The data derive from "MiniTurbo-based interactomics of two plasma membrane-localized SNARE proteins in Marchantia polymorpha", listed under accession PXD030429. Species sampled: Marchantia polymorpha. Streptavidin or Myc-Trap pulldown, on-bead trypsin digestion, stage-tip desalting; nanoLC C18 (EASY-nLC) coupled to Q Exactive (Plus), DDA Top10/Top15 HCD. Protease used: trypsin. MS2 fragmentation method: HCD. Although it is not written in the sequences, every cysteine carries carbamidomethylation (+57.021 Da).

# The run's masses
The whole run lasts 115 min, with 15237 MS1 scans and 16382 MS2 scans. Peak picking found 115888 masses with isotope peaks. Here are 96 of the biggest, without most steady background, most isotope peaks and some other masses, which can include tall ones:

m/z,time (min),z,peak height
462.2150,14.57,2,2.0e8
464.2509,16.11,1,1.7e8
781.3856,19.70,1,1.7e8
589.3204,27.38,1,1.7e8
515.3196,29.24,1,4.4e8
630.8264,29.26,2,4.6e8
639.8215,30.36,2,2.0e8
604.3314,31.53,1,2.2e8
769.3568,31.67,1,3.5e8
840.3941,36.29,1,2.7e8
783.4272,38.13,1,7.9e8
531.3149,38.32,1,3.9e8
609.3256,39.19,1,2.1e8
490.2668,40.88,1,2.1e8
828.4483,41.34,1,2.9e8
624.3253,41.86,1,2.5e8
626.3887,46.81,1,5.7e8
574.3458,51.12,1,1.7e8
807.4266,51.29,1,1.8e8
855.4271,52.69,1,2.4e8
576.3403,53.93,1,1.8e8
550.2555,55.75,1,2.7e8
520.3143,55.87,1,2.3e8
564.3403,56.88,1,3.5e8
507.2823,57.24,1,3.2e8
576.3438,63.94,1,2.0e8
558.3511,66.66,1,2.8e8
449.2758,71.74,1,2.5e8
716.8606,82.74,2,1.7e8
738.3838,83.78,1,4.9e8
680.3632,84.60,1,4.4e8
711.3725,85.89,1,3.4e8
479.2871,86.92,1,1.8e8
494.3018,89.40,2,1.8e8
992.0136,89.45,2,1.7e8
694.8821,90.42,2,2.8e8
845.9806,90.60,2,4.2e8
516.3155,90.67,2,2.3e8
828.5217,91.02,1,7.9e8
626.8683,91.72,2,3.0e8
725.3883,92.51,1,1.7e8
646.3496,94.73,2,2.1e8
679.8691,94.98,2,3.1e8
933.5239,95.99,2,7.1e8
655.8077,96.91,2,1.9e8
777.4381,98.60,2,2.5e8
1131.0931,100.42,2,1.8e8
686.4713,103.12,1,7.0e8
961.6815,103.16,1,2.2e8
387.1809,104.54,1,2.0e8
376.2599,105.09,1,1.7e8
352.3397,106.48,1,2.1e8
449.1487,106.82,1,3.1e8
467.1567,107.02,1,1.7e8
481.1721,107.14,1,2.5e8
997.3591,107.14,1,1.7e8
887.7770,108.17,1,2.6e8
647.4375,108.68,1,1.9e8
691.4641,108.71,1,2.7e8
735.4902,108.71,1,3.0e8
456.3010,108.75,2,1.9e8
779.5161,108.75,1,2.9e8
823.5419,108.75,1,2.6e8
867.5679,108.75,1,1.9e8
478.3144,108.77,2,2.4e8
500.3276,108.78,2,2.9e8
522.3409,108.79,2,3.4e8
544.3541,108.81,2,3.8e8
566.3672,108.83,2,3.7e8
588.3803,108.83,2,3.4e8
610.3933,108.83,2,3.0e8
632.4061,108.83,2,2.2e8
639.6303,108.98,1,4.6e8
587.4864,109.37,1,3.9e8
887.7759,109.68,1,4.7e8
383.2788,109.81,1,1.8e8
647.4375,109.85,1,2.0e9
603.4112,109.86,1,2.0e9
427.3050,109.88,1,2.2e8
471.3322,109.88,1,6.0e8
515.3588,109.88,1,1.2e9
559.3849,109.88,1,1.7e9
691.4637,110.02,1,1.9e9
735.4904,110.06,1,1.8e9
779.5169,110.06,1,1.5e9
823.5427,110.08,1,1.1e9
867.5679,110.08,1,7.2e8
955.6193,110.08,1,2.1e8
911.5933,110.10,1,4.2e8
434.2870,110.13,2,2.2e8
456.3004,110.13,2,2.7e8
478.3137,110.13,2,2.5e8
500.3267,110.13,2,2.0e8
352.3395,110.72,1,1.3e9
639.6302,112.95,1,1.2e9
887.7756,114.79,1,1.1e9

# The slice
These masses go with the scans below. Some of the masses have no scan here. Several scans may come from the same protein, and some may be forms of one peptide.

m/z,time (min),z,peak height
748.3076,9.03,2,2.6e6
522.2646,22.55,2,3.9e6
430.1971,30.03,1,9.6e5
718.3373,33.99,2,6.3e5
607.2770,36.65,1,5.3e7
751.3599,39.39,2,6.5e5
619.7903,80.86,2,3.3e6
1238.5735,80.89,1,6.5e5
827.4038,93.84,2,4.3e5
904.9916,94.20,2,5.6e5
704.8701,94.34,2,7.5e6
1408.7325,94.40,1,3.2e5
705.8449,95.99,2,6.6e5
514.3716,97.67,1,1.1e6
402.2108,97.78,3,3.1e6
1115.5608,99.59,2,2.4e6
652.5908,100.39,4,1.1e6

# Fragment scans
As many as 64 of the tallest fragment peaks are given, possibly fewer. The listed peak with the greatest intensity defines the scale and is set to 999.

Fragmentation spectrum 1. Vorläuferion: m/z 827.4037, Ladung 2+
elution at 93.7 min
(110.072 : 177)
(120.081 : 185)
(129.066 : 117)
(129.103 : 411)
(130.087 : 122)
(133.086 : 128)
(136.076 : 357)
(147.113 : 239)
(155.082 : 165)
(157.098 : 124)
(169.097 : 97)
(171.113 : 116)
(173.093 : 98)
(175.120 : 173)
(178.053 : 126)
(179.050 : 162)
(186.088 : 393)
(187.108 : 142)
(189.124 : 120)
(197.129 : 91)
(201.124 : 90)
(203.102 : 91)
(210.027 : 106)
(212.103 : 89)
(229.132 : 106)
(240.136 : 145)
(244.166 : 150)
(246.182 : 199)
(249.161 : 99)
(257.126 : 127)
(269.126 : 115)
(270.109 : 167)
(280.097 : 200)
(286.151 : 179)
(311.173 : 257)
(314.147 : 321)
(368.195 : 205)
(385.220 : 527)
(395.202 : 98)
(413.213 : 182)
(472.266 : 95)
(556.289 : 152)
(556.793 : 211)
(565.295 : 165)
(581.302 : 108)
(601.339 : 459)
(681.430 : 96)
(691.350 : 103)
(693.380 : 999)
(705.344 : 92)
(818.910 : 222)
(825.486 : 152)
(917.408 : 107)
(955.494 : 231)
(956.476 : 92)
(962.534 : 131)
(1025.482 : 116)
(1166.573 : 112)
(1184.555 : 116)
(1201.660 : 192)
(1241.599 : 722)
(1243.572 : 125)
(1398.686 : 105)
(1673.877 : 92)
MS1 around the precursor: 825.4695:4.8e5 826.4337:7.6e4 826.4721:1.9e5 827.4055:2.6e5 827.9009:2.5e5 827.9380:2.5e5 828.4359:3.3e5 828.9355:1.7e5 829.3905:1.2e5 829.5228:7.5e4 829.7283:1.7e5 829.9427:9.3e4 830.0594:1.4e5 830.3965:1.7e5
Matched peaks: y2 +LG 189.124, y8 955.494, y11 +GGD 1184.555, y12 +G 1241.599, b2 +AG 129.066, b3 +G 186.088, b4 +A 257.126, b5 +G 314.147, b6 +V 413.213, y2-H2O 171.113, y11-H2O 1166.573, b6-H2O 395.202, a4 229.132, a5 286.151, a6 385.220, Imm-Y 136.076
Candidate peptides:
1. AGGAGVGGGDGLRNYYLG (confidence 0.90)

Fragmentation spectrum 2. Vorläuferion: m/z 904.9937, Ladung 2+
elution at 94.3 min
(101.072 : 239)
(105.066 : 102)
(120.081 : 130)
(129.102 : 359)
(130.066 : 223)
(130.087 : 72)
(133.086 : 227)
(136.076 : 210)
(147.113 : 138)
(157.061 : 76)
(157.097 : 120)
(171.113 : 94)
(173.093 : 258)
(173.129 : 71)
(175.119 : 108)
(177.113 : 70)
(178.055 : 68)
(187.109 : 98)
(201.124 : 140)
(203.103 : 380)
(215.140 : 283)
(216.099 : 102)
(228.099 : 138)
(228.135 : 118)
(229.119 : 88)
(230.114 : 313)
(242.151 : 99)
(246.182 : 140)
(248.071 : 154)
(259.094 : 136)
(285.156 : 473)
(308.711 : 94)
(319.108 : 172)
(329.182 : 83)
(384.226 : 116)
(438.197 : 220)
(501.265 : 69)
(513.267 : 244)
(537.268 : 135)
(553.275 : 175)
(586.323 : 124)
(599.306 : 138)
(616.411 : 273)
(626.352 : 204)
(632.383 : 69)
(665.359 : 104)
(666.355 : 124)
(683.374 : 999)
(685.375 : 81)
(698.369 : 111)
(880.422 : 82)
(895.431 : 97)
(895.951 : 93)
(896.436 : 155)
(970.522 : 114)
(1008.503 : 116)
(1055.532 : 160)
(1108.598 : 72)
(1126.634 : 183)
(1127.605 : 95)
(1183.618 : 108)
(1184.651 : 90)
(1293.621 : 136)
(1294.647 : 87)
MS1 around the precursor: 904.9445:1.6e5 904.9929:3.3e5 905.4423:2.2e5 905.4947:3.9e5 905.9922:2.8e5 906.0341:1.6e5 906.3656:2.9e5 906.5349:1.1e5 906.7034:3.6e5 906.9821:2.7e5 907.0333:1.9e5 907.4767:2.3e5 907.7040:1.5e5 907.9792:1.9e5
Matched peaks: y1 +K 147.113, y2 +V 246.182, y5 +PQD 586.323, y6 +P 683.374, y10 1055.532, b2 +GV 157.097, b3 +Q 285.156, b4 +V 384.226, b5 +E 513.267, b6 +I 626.352, b9 +KTD 970.522, y1-NH3 130.087, y6-H2O 665.359, b11-H2O 1108.598, a2 129.102, PPQD internal 438.197, PPQDV internal 537.268, Imm-Q 101.072
Candidate peptides:
1. GVQVEIKTDGVPPQDVK (confidence 0.99)

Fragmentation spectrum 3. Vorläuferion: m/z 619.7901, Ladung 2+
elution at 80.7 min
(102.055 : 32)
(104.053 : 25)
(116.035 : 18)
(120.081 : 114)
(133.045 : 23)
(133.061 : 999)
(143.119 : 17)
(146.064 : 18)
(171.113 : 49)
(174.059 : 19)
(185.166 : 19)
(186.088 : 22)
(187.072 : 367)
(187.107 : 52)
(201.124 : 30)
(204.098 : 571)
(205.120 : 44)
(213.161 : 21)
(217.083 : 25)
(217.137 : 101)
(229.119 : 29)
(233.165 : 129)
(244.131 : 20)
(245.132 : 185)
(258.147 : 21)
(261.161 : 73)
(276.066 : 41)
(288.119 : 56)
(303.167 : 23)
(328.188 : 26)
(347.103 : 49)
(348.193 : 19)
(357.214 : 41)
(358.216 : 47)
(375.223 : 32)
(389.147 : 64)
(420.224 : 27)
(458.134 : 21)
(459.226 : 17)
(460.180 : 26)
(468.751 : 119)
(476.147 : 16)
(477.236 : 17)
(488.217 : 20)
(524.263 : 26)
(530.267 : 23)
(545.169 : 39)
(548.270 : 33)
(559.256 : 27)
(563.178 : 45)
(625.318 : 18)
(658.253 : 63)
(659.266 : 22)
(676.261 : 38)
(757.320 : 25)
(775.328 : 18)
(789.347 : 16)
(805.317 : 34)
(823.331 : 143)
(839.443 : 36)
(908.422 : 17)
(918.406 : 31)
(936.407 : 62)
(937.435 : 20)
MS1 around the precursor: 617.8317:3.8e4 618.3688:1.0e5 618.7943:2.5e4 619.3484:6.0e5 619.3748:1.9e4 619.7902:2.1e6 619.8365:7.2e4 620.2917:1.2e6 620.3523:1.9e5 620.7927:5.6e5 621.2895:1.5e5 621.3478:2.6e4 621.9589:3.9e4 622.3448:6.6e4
Matched peaks: y1 +N 133.061, y2 +A 204.098, y3 +V 303.167, b2 +FL 261.161, b3 +S 348.193, b4 +E 477.236, b5 +A 548.270, b7 +CD 823.331, b8 +L 936.407, y1-NH3 116.035, y2-H2O 186.088, y2-NH3 187.072, b4-H2O 459.226, b5-H2O 530.267, b7-H2O 805.317, b8-H2O 918.406, a2 233.165, a8 908.422, VA-CO internal 143.119, VA internal 171.113, LV-CO internal 185.166, LS internal 201.124, LV internal 213.161, SE internal 217.083, DL internal 229.119, CD internal 276.066, SEA internal 288.119, DLV internal 328.188, ACD internal 347.103, CDL internal 389.147, EACD internal 476.147, CDLV internal 488.217, Imm-E 102.055, Imm-F 120.081, Imm-C(cam) 133.045
Candidate peptides:
1. FLSEACDLVAN (confidence 0.99)

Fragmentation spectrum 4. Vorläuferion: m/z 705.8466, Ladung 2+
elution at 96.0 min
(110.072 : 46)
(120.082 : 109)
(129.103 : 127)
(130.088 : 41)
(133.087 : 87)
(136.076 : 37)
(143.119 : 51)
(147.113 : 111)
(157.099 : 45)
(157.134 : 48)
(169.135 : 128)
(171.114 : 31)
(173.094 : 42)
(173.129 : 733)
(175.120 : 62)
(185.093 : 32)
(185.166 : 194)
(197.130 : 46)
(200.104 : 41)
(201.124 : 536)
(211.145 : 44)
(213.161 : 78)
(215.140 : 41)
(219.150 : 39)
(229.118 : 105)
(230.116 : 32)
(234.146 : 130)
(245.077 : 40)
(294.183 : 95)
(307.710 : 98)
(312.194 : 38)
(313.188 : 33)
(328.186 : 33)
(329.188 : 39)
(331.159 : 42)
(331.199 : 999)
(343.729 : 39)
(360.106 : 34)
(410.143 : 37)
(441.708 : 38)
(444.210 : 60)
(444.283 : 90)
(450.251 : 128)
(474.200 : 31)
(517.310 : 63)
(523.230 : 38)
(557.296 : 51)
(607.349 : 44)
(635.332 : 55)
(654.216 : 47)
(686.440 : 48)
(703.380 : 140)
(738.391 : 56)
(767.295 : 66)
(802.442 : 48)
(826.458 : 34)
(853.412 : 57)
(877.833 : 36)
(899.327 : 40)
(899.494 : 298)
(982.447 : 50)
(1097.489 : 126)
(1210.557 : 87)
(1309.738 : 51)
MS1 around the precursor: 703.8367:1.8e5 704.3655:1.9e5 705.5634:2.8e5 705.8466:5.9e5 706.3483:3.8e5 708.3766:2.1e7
Matched peaks: y1 +K 147.113, y2 +S 234.146, y3 +P 331.199, y4 +I 444.283, y5 +Y 607.349, y6 +M 738.391, y7 +D 853.412, y8 +E 982.447, y9 +D 1097.489, y10 +L 1210.557, b2 +SL 201.124, y1-H2O 129.103, y1-NH3 130.088, y3-H2O 313.188, a2 173.129, PS-CO internal 157.099, PS internal 185.093, IP internal 211.145, LD internal 229.118, DE internal 245.077, DED internal 360.106, DMY internal 410.143, Imm-Y 136.076
Candidate peptides:
1. SLLDEDMYIPSK (confidence 0.99)

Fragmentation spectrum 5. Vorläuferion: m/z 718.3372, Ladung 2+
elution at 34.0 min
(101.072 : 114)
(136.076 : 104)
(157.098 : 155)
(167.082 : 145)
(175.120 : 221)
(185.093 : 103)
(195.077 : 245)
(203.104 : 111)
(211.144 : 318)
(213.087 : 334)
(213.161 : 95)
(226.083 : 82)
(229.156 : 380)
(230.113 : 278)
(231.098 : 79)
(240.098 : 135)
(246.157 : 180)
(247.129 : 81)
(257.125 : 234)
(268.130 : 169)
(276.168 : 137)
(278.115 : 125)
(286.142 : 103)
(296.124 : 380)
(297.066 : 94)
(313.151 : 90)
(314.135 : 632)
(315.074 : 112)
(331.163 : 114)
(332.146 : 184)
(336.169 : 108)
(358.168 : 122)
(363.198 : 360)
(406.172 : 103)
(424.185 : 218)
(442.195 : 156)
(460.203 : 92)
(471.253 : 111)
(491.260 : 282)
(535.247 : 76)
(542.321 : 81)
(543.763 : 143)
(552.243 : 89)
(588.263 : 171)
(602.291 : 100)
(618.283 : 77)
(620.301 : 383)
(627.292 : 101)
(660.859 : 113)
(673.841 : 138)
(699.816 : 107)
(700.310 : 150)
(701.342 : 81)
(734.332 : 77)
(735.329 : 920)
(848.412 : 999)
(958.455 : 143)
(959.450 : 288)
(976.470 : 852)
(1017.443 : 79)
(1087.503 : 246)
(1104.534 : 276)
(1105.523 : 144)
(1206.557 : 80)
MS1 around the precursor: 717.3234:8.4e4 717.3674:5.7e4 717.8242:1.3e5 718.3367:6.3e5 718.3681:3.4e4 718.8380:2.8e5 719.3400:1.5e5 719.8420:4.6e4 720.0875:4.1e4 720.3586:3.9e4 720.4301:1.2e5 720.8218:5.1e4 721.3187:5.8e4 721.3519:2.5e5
Matched peaks: y1 +R 175.120, y2 +T 276.168, y3 +S 363.198, y4 +Q 491.260, y5 +E 620.301, y6 +D 735.329, y7 +L 848.412, y8 +Q 976.470, y9 +Q 1104.534, b2 +(+42.01)-ST 231.098, b3 +T 332.146, b4 +Q 460.203, b5 +Q 588.263, b6 +L 701.342, y5-H2O 602.291, y8-H2O 958.455, y8-NH3 959.450, y9-NH3 1087.503, y9-H2O++ 543.763, b2-H2O 213.087, b3-H2O 314.135, b4-H2O 442.195, a2 203.104, TQ internal 230.113, QQ internal 257.125, TTQ-H2O internal 313.151, TTQ internal 331.163, Imm-Q 101.072
Candidate peptides:
1. (+42.01)-STTQQLDEQSTR (confidence 0.99)

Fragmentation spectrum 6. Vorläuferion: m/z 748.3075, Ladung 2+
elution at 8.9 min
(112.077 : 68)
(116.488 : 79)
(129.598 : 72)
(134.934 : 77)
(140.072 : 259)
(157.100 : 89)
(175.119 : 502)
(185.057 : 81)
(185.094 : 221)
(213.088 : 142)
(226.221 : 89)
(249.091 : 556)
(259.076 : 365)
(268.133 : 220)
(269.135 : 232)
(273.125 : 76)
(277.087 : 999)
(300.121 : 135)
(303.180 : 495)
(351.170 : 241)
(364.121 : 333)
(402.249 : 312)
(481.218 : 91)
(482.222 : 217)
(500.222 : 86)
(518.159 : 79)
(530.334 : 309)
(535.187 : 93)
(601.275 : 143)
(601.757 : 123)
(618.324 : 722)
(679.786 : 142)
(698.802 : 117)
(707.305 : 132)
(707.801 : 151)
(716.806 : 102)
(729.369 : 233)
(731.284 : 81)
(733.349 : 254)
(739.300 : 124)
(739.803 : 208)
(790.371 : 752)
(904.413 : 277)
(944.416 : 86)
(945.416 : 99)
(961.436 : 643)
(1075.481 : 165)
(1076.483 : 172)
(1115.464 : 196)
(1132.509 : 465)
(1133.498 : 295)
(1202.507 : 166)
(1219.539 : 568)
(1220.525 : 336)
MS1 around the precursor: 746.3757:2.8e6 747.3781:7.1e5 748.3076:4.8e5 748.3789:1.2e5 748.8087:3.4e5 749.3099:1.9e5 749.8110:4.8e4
Matched peaks: y1 +R 175.119, y2 +Q 303.180, y3 +V 402.249, y5 +SE 618.324, y6 +D 733.349, y7 +G 790.371, y8 +N 904.413, y9 +G 961.436, y9++ 481.218, y10 +N 1075.481, y11 +G 1132.509, y12 +S 1219.539, b2 +M(+15.99)E 277.087, b3 +S 364.121, b5 +GN 535.187, y9-NH3 944.416, y11-NH3 1115.464, y12-NH3 1202.507, y12-H2O++ 601.275, y12-NH3++ 601.757, b2-CH4SO 213.088, b2-H2O 259.076, b3-CH4SO 300.121, b5-NH3 518.159, a2 249.091, precursor-H2O++ 739.300, precursor-NH3++ 739.803, y9-NH3 isotope 945.416, y10 isotope 1076.483
Candidate peptides:
1. M(+15.99)ESGNGNGDSEVQR (confidence 0.99)

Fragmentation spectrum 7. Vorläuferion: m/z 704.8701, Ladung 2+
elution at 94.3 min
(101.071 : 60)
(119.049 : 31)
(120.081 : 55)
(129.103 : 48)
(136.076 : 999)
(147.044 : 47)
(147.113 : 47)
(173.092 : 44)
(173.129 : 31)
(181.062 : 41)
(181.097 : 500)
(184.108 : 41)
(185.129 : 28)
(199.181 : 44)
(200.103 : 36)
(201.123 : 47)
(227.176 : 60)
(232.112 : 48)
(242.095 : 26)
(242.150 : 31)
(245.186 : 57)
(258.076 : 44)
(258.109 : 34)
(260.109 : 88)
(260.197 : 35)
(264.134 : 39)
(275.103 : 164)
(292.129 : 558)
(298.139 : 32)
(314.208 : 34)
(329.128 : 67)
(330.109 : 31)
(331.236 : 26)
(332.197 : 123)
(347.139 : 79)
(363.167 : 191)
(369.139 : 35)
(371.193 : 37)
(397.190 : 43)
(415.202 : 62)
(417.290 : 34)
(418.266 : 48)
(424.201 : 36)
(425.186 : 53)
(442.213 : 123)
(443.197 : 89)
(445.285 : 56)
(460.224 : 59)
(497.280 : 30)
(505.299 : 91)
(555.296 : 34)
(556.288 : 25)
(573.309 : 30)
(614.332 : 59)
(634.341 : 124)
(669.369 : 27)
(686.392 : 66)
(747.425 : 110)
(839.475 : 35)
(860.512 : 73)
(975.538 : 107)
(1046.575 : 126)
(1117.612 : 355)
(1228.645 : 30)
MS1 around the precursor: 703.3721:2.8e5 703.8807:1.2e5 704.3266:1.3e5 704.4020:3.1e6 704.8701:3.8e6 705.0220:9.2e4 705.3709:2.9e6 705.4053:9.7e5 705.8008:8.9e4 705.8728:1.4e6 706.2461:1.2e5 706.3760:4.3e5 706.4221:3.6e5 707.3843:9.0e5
Matched peaks: y1 +K 147.113, y2 +L 260.197, y3 +A 331.236, y4 +S 418.266, y5 +S 505.299, y6 +E 634.341, y7 +I 747.425, y8 +L 860.512, y9 +D 975.538, y10 +A 1046.575, y11 +A 1117.612, b2 +YQ 292.129, b3 +A 363.167, y1-H2O 129.103, y3-NH3 314.208, y12-NH3 1228.645, y12-H2O++ 614.332, b2-NH3 275.103, a2 264.134, AL internal 185.129, LI-CO internal 199.181, QA internal 200.103, LI internal 227.176, AAD internal 258.109, AADL internal 371.193, Imm-Q 101.071, Imm-Y 136.076
Candidate peptides:
1. YQAADLIESSALK (confidence 0.99)

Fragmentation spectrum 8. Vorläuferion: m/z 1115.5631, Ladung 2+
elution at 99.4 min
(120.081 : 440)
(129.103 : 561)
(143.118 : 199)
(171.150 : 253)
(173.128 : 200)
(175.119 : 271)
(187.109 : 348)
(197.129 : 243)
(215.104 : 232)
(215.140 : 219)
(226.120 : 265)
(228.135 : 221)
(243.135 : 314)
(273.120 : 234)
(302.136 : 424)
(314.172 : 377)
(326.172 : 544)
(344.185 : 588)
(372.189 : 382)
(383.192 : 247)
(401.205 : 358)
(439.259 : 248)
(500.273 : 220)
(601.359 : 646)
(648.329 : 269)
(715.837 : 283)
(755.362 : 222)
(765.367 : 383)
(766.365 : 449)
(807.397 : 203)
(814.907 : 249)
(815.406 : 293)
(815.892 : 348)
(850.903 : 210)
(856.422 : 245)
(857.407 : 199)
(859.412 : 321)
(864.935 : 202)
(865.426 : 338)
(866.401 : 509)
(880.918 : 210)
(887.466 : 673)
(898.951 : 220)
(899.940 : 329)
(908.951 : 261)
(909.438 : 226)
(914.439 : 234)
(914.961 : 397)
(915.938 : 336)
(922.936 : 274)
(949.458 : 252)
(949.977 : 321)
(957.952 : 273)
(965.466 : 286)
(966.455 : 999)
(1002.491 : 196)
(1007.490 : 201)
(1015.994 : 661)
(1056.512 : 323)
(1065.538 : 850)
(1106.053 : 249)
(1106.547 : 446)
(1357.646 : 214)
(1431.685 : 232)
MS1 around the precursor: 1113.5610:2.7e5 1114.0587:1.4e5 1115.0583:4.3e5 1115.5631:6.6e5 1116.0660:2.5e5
Matched peaks: -
Candidate peptides: no confident match

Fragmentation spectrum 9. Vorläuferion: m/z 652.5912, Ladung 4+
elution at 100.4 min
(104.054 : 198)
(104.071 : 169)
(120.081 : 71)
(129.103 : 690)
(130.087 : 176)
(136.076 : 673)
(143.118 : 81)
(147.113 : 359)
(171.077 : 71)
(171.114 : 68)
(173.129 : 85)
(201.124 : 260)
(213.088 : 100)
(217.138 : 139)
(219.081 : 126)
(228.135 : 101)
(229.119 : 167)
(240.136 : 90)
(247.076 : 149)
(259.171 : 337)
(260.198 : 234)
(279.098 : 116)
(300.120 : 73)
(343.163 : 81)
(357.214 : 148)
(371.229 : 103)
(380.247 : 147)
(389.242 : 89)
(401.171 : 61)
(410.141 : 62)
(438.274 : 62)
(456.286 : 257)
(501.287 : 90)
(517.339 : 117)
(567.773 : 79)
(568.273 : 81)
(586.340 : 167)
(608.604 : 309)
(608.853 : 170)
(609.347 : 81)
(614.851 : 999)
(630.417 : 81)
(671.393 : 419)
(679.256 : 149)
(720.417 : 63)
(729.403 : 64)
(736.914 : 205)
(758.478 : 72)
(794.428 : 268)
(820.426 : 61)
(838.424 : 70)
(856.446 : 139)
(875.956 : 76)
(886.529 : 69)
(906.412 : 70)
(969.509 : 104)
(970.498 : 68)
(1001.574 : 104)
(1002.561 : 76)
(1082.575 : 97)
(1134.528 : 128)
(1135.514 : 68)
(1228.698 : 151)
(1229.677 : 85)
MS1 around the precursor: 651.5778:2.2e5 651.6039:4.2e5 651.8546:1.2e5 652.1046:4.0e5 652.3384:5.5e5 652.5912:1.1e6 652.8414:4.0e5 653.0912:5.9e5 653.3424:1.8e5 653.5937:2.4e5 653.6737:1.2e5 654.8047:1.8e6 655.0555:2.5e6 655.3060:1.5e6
Matched peaks: y1 +K 147.113, y2 +I 260.198, y3 +E 389.242, y4 +K 517.339, y4++ 259.171, y5 +I 630.417, y6 +Q 758.478, y7 +Q 886.529, y8 +D 1001.574, y8++ 501.287, y10++ +GL 586.340, y11 +G 1228.698, y11++ 614.851, y12++ +I 671.393, y13++ +M 736.914, y14++ +D 794.428, y15++ +Y 875.956, b2 +VE 229.119, b3 +K 357.214, b4 +V 456.286, b8 856.446, b10 +YD 1134.528, b10++ 567.773, y1-H2O 129.103, y1-NH3 130.087, y3-H2O 371.229, b4-H2O 438.274, b8-H2O 838.424, a2 201.124, IG-CO internal 143.118, IG internal 171.114, PD internal 213.088, DM-CO internal 219.081, IGG internal 228.135, DM internal 247.076, YD internal 279.098, PDS internal 300.120, GGLD internal 343.163, PDST internal 401.171, YDM internal 410.141, PDSTYD internal 679.256, Imm-M 104.054, Imm-Y 136.076, b10++ isotope 568.273
Candidate peptides:
1. VEKVPDSTYDMIGGLDQQIKEIK with an M+1 precursor (confidence 0.99)

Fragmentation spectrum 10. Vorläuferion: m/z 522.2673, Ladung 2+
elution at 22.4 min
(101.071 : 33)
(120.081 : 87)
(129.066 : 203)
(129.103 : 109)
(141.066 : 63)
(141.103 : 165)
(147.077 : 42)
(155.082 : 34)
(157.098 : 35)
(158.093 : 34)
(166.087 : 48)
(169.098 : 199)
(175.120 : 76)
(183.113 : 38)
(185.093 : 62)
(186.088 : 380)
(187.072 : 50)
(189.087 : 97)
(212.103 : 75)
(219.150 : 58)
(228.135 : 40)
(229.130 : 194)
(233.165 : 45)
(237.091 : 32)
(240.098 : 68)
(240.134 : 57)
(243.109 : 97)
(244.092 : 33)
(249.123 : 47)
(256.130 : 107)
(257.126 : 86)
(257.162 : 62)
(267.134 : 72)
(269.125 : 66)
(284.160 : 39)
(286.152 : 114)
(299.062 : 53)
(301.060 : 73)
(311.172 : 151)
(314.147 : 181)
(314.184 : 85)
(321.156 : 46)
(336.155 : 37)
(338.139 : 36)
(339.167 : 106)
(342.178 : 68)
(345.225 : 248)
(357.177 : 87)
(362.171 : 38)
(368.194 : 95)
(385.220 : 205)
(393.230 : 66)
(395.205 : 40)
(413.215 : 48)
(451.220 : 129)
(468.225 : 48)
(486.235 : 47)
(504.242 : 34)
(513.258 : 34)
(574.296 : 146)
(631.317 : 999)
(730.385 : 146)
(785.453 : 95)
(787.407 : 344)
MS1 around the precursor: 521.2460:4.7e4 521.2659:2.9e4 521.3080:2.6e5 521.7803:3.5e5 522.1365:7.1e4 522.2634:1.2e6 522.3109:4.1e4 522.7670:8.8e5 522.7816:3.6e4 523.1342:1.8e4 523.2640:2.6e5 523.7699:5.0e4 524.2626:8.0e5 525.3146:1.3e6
Compared with scan 1, this peptide measures about 610.27 Da lighter. The peaks in common include that scan's b2, b3, b4, b5 and b6. Shifted by that mass: scan 1's y8 to 345.225 (y3 here), y11 to 574.296 (y6 here), y12 to 631.317 (y7 here).
Matched peaks: y1 +R 175.120, y3 +GL 345.225, y6 +GGD 574.296, y7 +G 631.317, y8 +V 730.385, y9 +G 787.407, b2 +AG 129.066, b3 +G 186.088, b4 +A 257.126, b5 +G 314.147, b6 +V 413.215, b6-H2O 395.205, a2 101.071, a3 158.093, a4 229.130, a5 286.152, a6 385.220, precursor-H2O++ 513.258, GV-CO internal 129.103, GV internal 157.098, AGV internal 228.135, GGAG internal 243.109
Candidate peptides:
1. AGGAGVGGGDGLR (confidence 0.99)

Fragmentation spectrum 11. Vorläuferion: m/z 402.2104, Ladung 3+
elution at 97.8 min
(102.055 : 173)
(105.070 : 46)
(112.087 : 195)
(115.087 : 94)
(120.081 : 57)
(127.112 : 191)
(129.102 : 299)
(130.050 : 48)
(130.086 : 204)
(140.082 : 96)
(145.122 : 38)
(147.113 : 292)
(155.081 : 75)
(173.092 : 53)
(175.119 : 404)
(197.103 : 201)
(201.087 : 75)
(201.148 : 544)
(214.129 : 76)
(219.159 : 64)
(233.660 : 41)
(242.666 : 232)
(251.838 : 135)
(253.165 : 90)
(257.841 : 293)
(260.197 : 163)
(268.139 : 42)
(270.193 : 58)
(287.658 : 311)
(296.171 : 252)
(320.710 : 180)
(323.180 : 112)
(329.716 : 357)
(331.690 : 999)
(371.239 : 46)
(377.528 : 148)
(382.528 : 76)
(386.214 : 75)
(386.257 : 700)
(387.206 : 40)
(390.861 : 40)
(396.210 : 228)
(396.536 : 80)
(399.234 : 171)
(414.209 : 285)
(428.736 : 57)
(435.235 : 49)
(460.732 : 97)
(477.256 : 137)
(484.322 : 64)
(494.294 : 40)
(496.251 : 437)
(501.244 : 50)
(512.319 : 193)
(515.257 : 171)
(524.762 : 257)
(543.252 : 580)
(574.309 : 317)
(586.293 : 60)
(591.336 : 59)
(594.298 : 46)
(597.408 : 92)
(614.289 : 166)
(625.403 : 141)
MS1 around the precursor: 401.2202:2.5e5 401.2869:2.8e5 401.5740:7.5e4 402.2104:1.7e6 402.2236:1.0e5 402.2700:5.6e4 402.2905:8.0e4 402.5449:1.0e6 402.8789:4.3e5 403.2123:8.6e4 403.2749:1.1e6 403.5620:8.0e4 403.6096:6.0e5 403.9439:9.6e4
Matched peaks: y1 +R 175.119, y4 +PYR 591.336, y4++ 296.171, y5++ +A 331.690, y6++ +E 396.210, y7++ +E 460.732, y8++ +A 496.251, b2 +GR 214.129, b4 +AE 414.209, b5 +E 543.252, b6 +A 614.289, y3-NH3 477.256, y4-NH3++ 287.658, y5-NH3++ 323.180, y6-H2O++ 387.206, b2-NH3 197.103, b3-NH3 268.139, a4 386.214, a5 515.257, a6 586.293, precursor-NH3+++ 396.536, AE-CO internal 173.092, AE internal 201.087, Imm-E 102.055, Imm-R-NH3 112.087
Candidate peptides:
1. GRAEEAPYRR (confidence 0.99)

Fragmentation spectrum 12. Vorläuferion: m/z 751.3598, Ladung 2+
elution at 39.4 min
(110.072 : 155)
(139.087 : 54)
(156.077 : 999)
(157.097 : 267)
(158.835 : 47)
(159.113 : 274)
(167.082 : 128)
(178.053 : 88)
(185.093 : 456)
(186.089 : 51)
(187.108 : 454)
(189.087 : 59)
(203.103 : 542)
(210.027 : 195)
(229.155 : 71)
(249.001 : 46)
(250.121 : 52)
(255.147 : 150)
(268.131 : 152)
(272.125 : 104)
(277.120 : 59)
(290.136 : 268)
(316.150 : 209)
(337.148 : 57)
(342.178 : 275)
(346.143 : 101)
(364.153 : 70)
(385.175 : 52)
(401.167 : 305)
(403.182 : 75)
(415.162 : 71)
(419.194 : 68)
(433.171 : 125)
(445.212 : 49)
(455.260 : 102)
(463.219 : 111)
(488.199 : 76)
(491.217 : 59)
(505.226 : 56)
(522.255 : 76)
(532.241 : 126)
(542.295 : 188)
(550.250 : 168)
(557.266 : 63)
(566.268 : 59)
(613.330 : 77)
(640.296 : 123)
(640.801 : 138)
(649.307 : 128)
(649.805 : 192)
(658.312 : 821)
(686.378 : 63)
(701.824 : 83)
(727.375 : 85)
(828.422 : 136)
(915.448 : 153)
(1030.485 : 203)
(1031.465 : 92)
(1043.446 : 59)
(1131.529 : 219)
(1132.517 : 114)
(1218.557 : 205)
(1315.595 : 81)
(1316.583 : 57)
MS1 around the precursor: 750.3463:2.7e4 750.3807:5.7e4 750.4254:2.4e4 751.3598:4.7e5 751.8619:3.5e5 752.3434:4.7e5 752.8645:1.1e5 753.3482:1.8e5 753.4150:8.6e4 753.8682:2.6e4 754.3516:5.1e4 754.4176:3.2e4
Matched peaks: y1 +H 156.077, y2 +V 255.147, y3 +S 342.178, y4 +L 455.260, y5 +S 542.295, y6 +A 613.330, y7 +N 727.375, y8 +T 828.422, y9 +S 915.448, y10 +D 1030.485, y11 +T 1131.529, y11++ 566.268, y12 +S 1218.557, y13++ +P 658.312, y14++ +S 701.824, b2 +VS 187.108, y11-H2O++ 557.266, y13-H2O++ 649.307, y13-NH3++ 649.805, a2 159.113, SP-CO internal 157.097, SP-H2O internal 167.082, SP internal 185.093, NA internal 186.089, ST internal 189.087, SPS internal 272.125, PSTD internal 401.167, PSTDS internal 488.199, Imm-H 110.072
Candidate peptides:
1. VSPSTDSTNASLSVH (confidence 0.99)

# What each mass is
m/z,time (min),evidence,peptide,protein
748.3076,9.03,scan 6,M(+15.99)ESGNGNGDSEVQR,AAA+ ATPase domain-containing protein (A0A176VCD4)
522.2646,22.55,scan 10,AGGAGVGGGDGLR,AAA+ ATPase domain-containing protein (A0A176VCD4)
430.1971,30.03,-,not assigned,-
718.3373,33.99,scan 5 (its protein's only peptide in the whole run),(+42.01)-STTQQLDEQSTR,RNA polymerase subunit H/Rpb5 C-terminal domain-containing protein (A0A176WRX7) (rests on one peptide)
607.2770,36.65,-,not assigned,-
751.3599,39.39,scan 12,VSPSTDSTNASLSVH,Uncharacterized protein (A0A176VQQ1)
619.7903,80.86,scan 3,FLSEACDLVAN,rps2
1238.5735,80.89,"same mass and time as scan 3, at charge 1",FLSEACDLVAN,rps2
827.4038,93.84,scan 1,AGGAGVGGGDGLRNYYLG,AAA+ ATPase domain-containing protein (A0A176VCD4)
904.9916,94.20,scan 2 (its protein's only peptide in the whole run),GVQVEIKTDGVPPQDVK,Uncharacterized protein (A0AAF6B2I9) (rests on one peptide)
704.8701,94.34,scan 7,YQAADLIESSALK,rps2
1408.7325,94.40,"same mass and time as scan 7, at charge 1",YQAADLIESSALK,rps2
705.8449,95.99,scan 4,SLLDEDMYIPSK,Uncharacterized protein (A0A176VQQ1)
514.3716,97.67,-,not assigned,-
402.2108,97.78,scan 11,GRAEEAPYRR,AAA+ ATPase domain-containing protein (A0A176VCD4)
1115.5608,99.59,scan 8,not assigned,-
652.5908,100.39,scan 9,VEKVPDSTYDMIGGLDQQIKEIK with an M+1 precursor,AAA+ ATPase domain-containing protein (A0A176VCD4)

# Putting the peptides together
- Scans 1, 6, 9, 10 and 11: 5 peptides of AAA+ ATPase domain-containing protein (AXG93_1923s1250, A0A176VCD4). These scans cover residues 131-158, 272-294 and 391-404 of its 539 residues.
- Scans 3 and 7: 2 peptides of Small ribosomal subunit protein uS2c (rps2, P06354). These scans cover residues 53-63 and 78-90 of its 235 residues.
- Scans 4 and 12: 2 peptides of Uncharacterized protein (AXG93_531s1040, A0A176VQQ1). These scans cover residues 599-613 and 1346-1357 of its 1457 residues.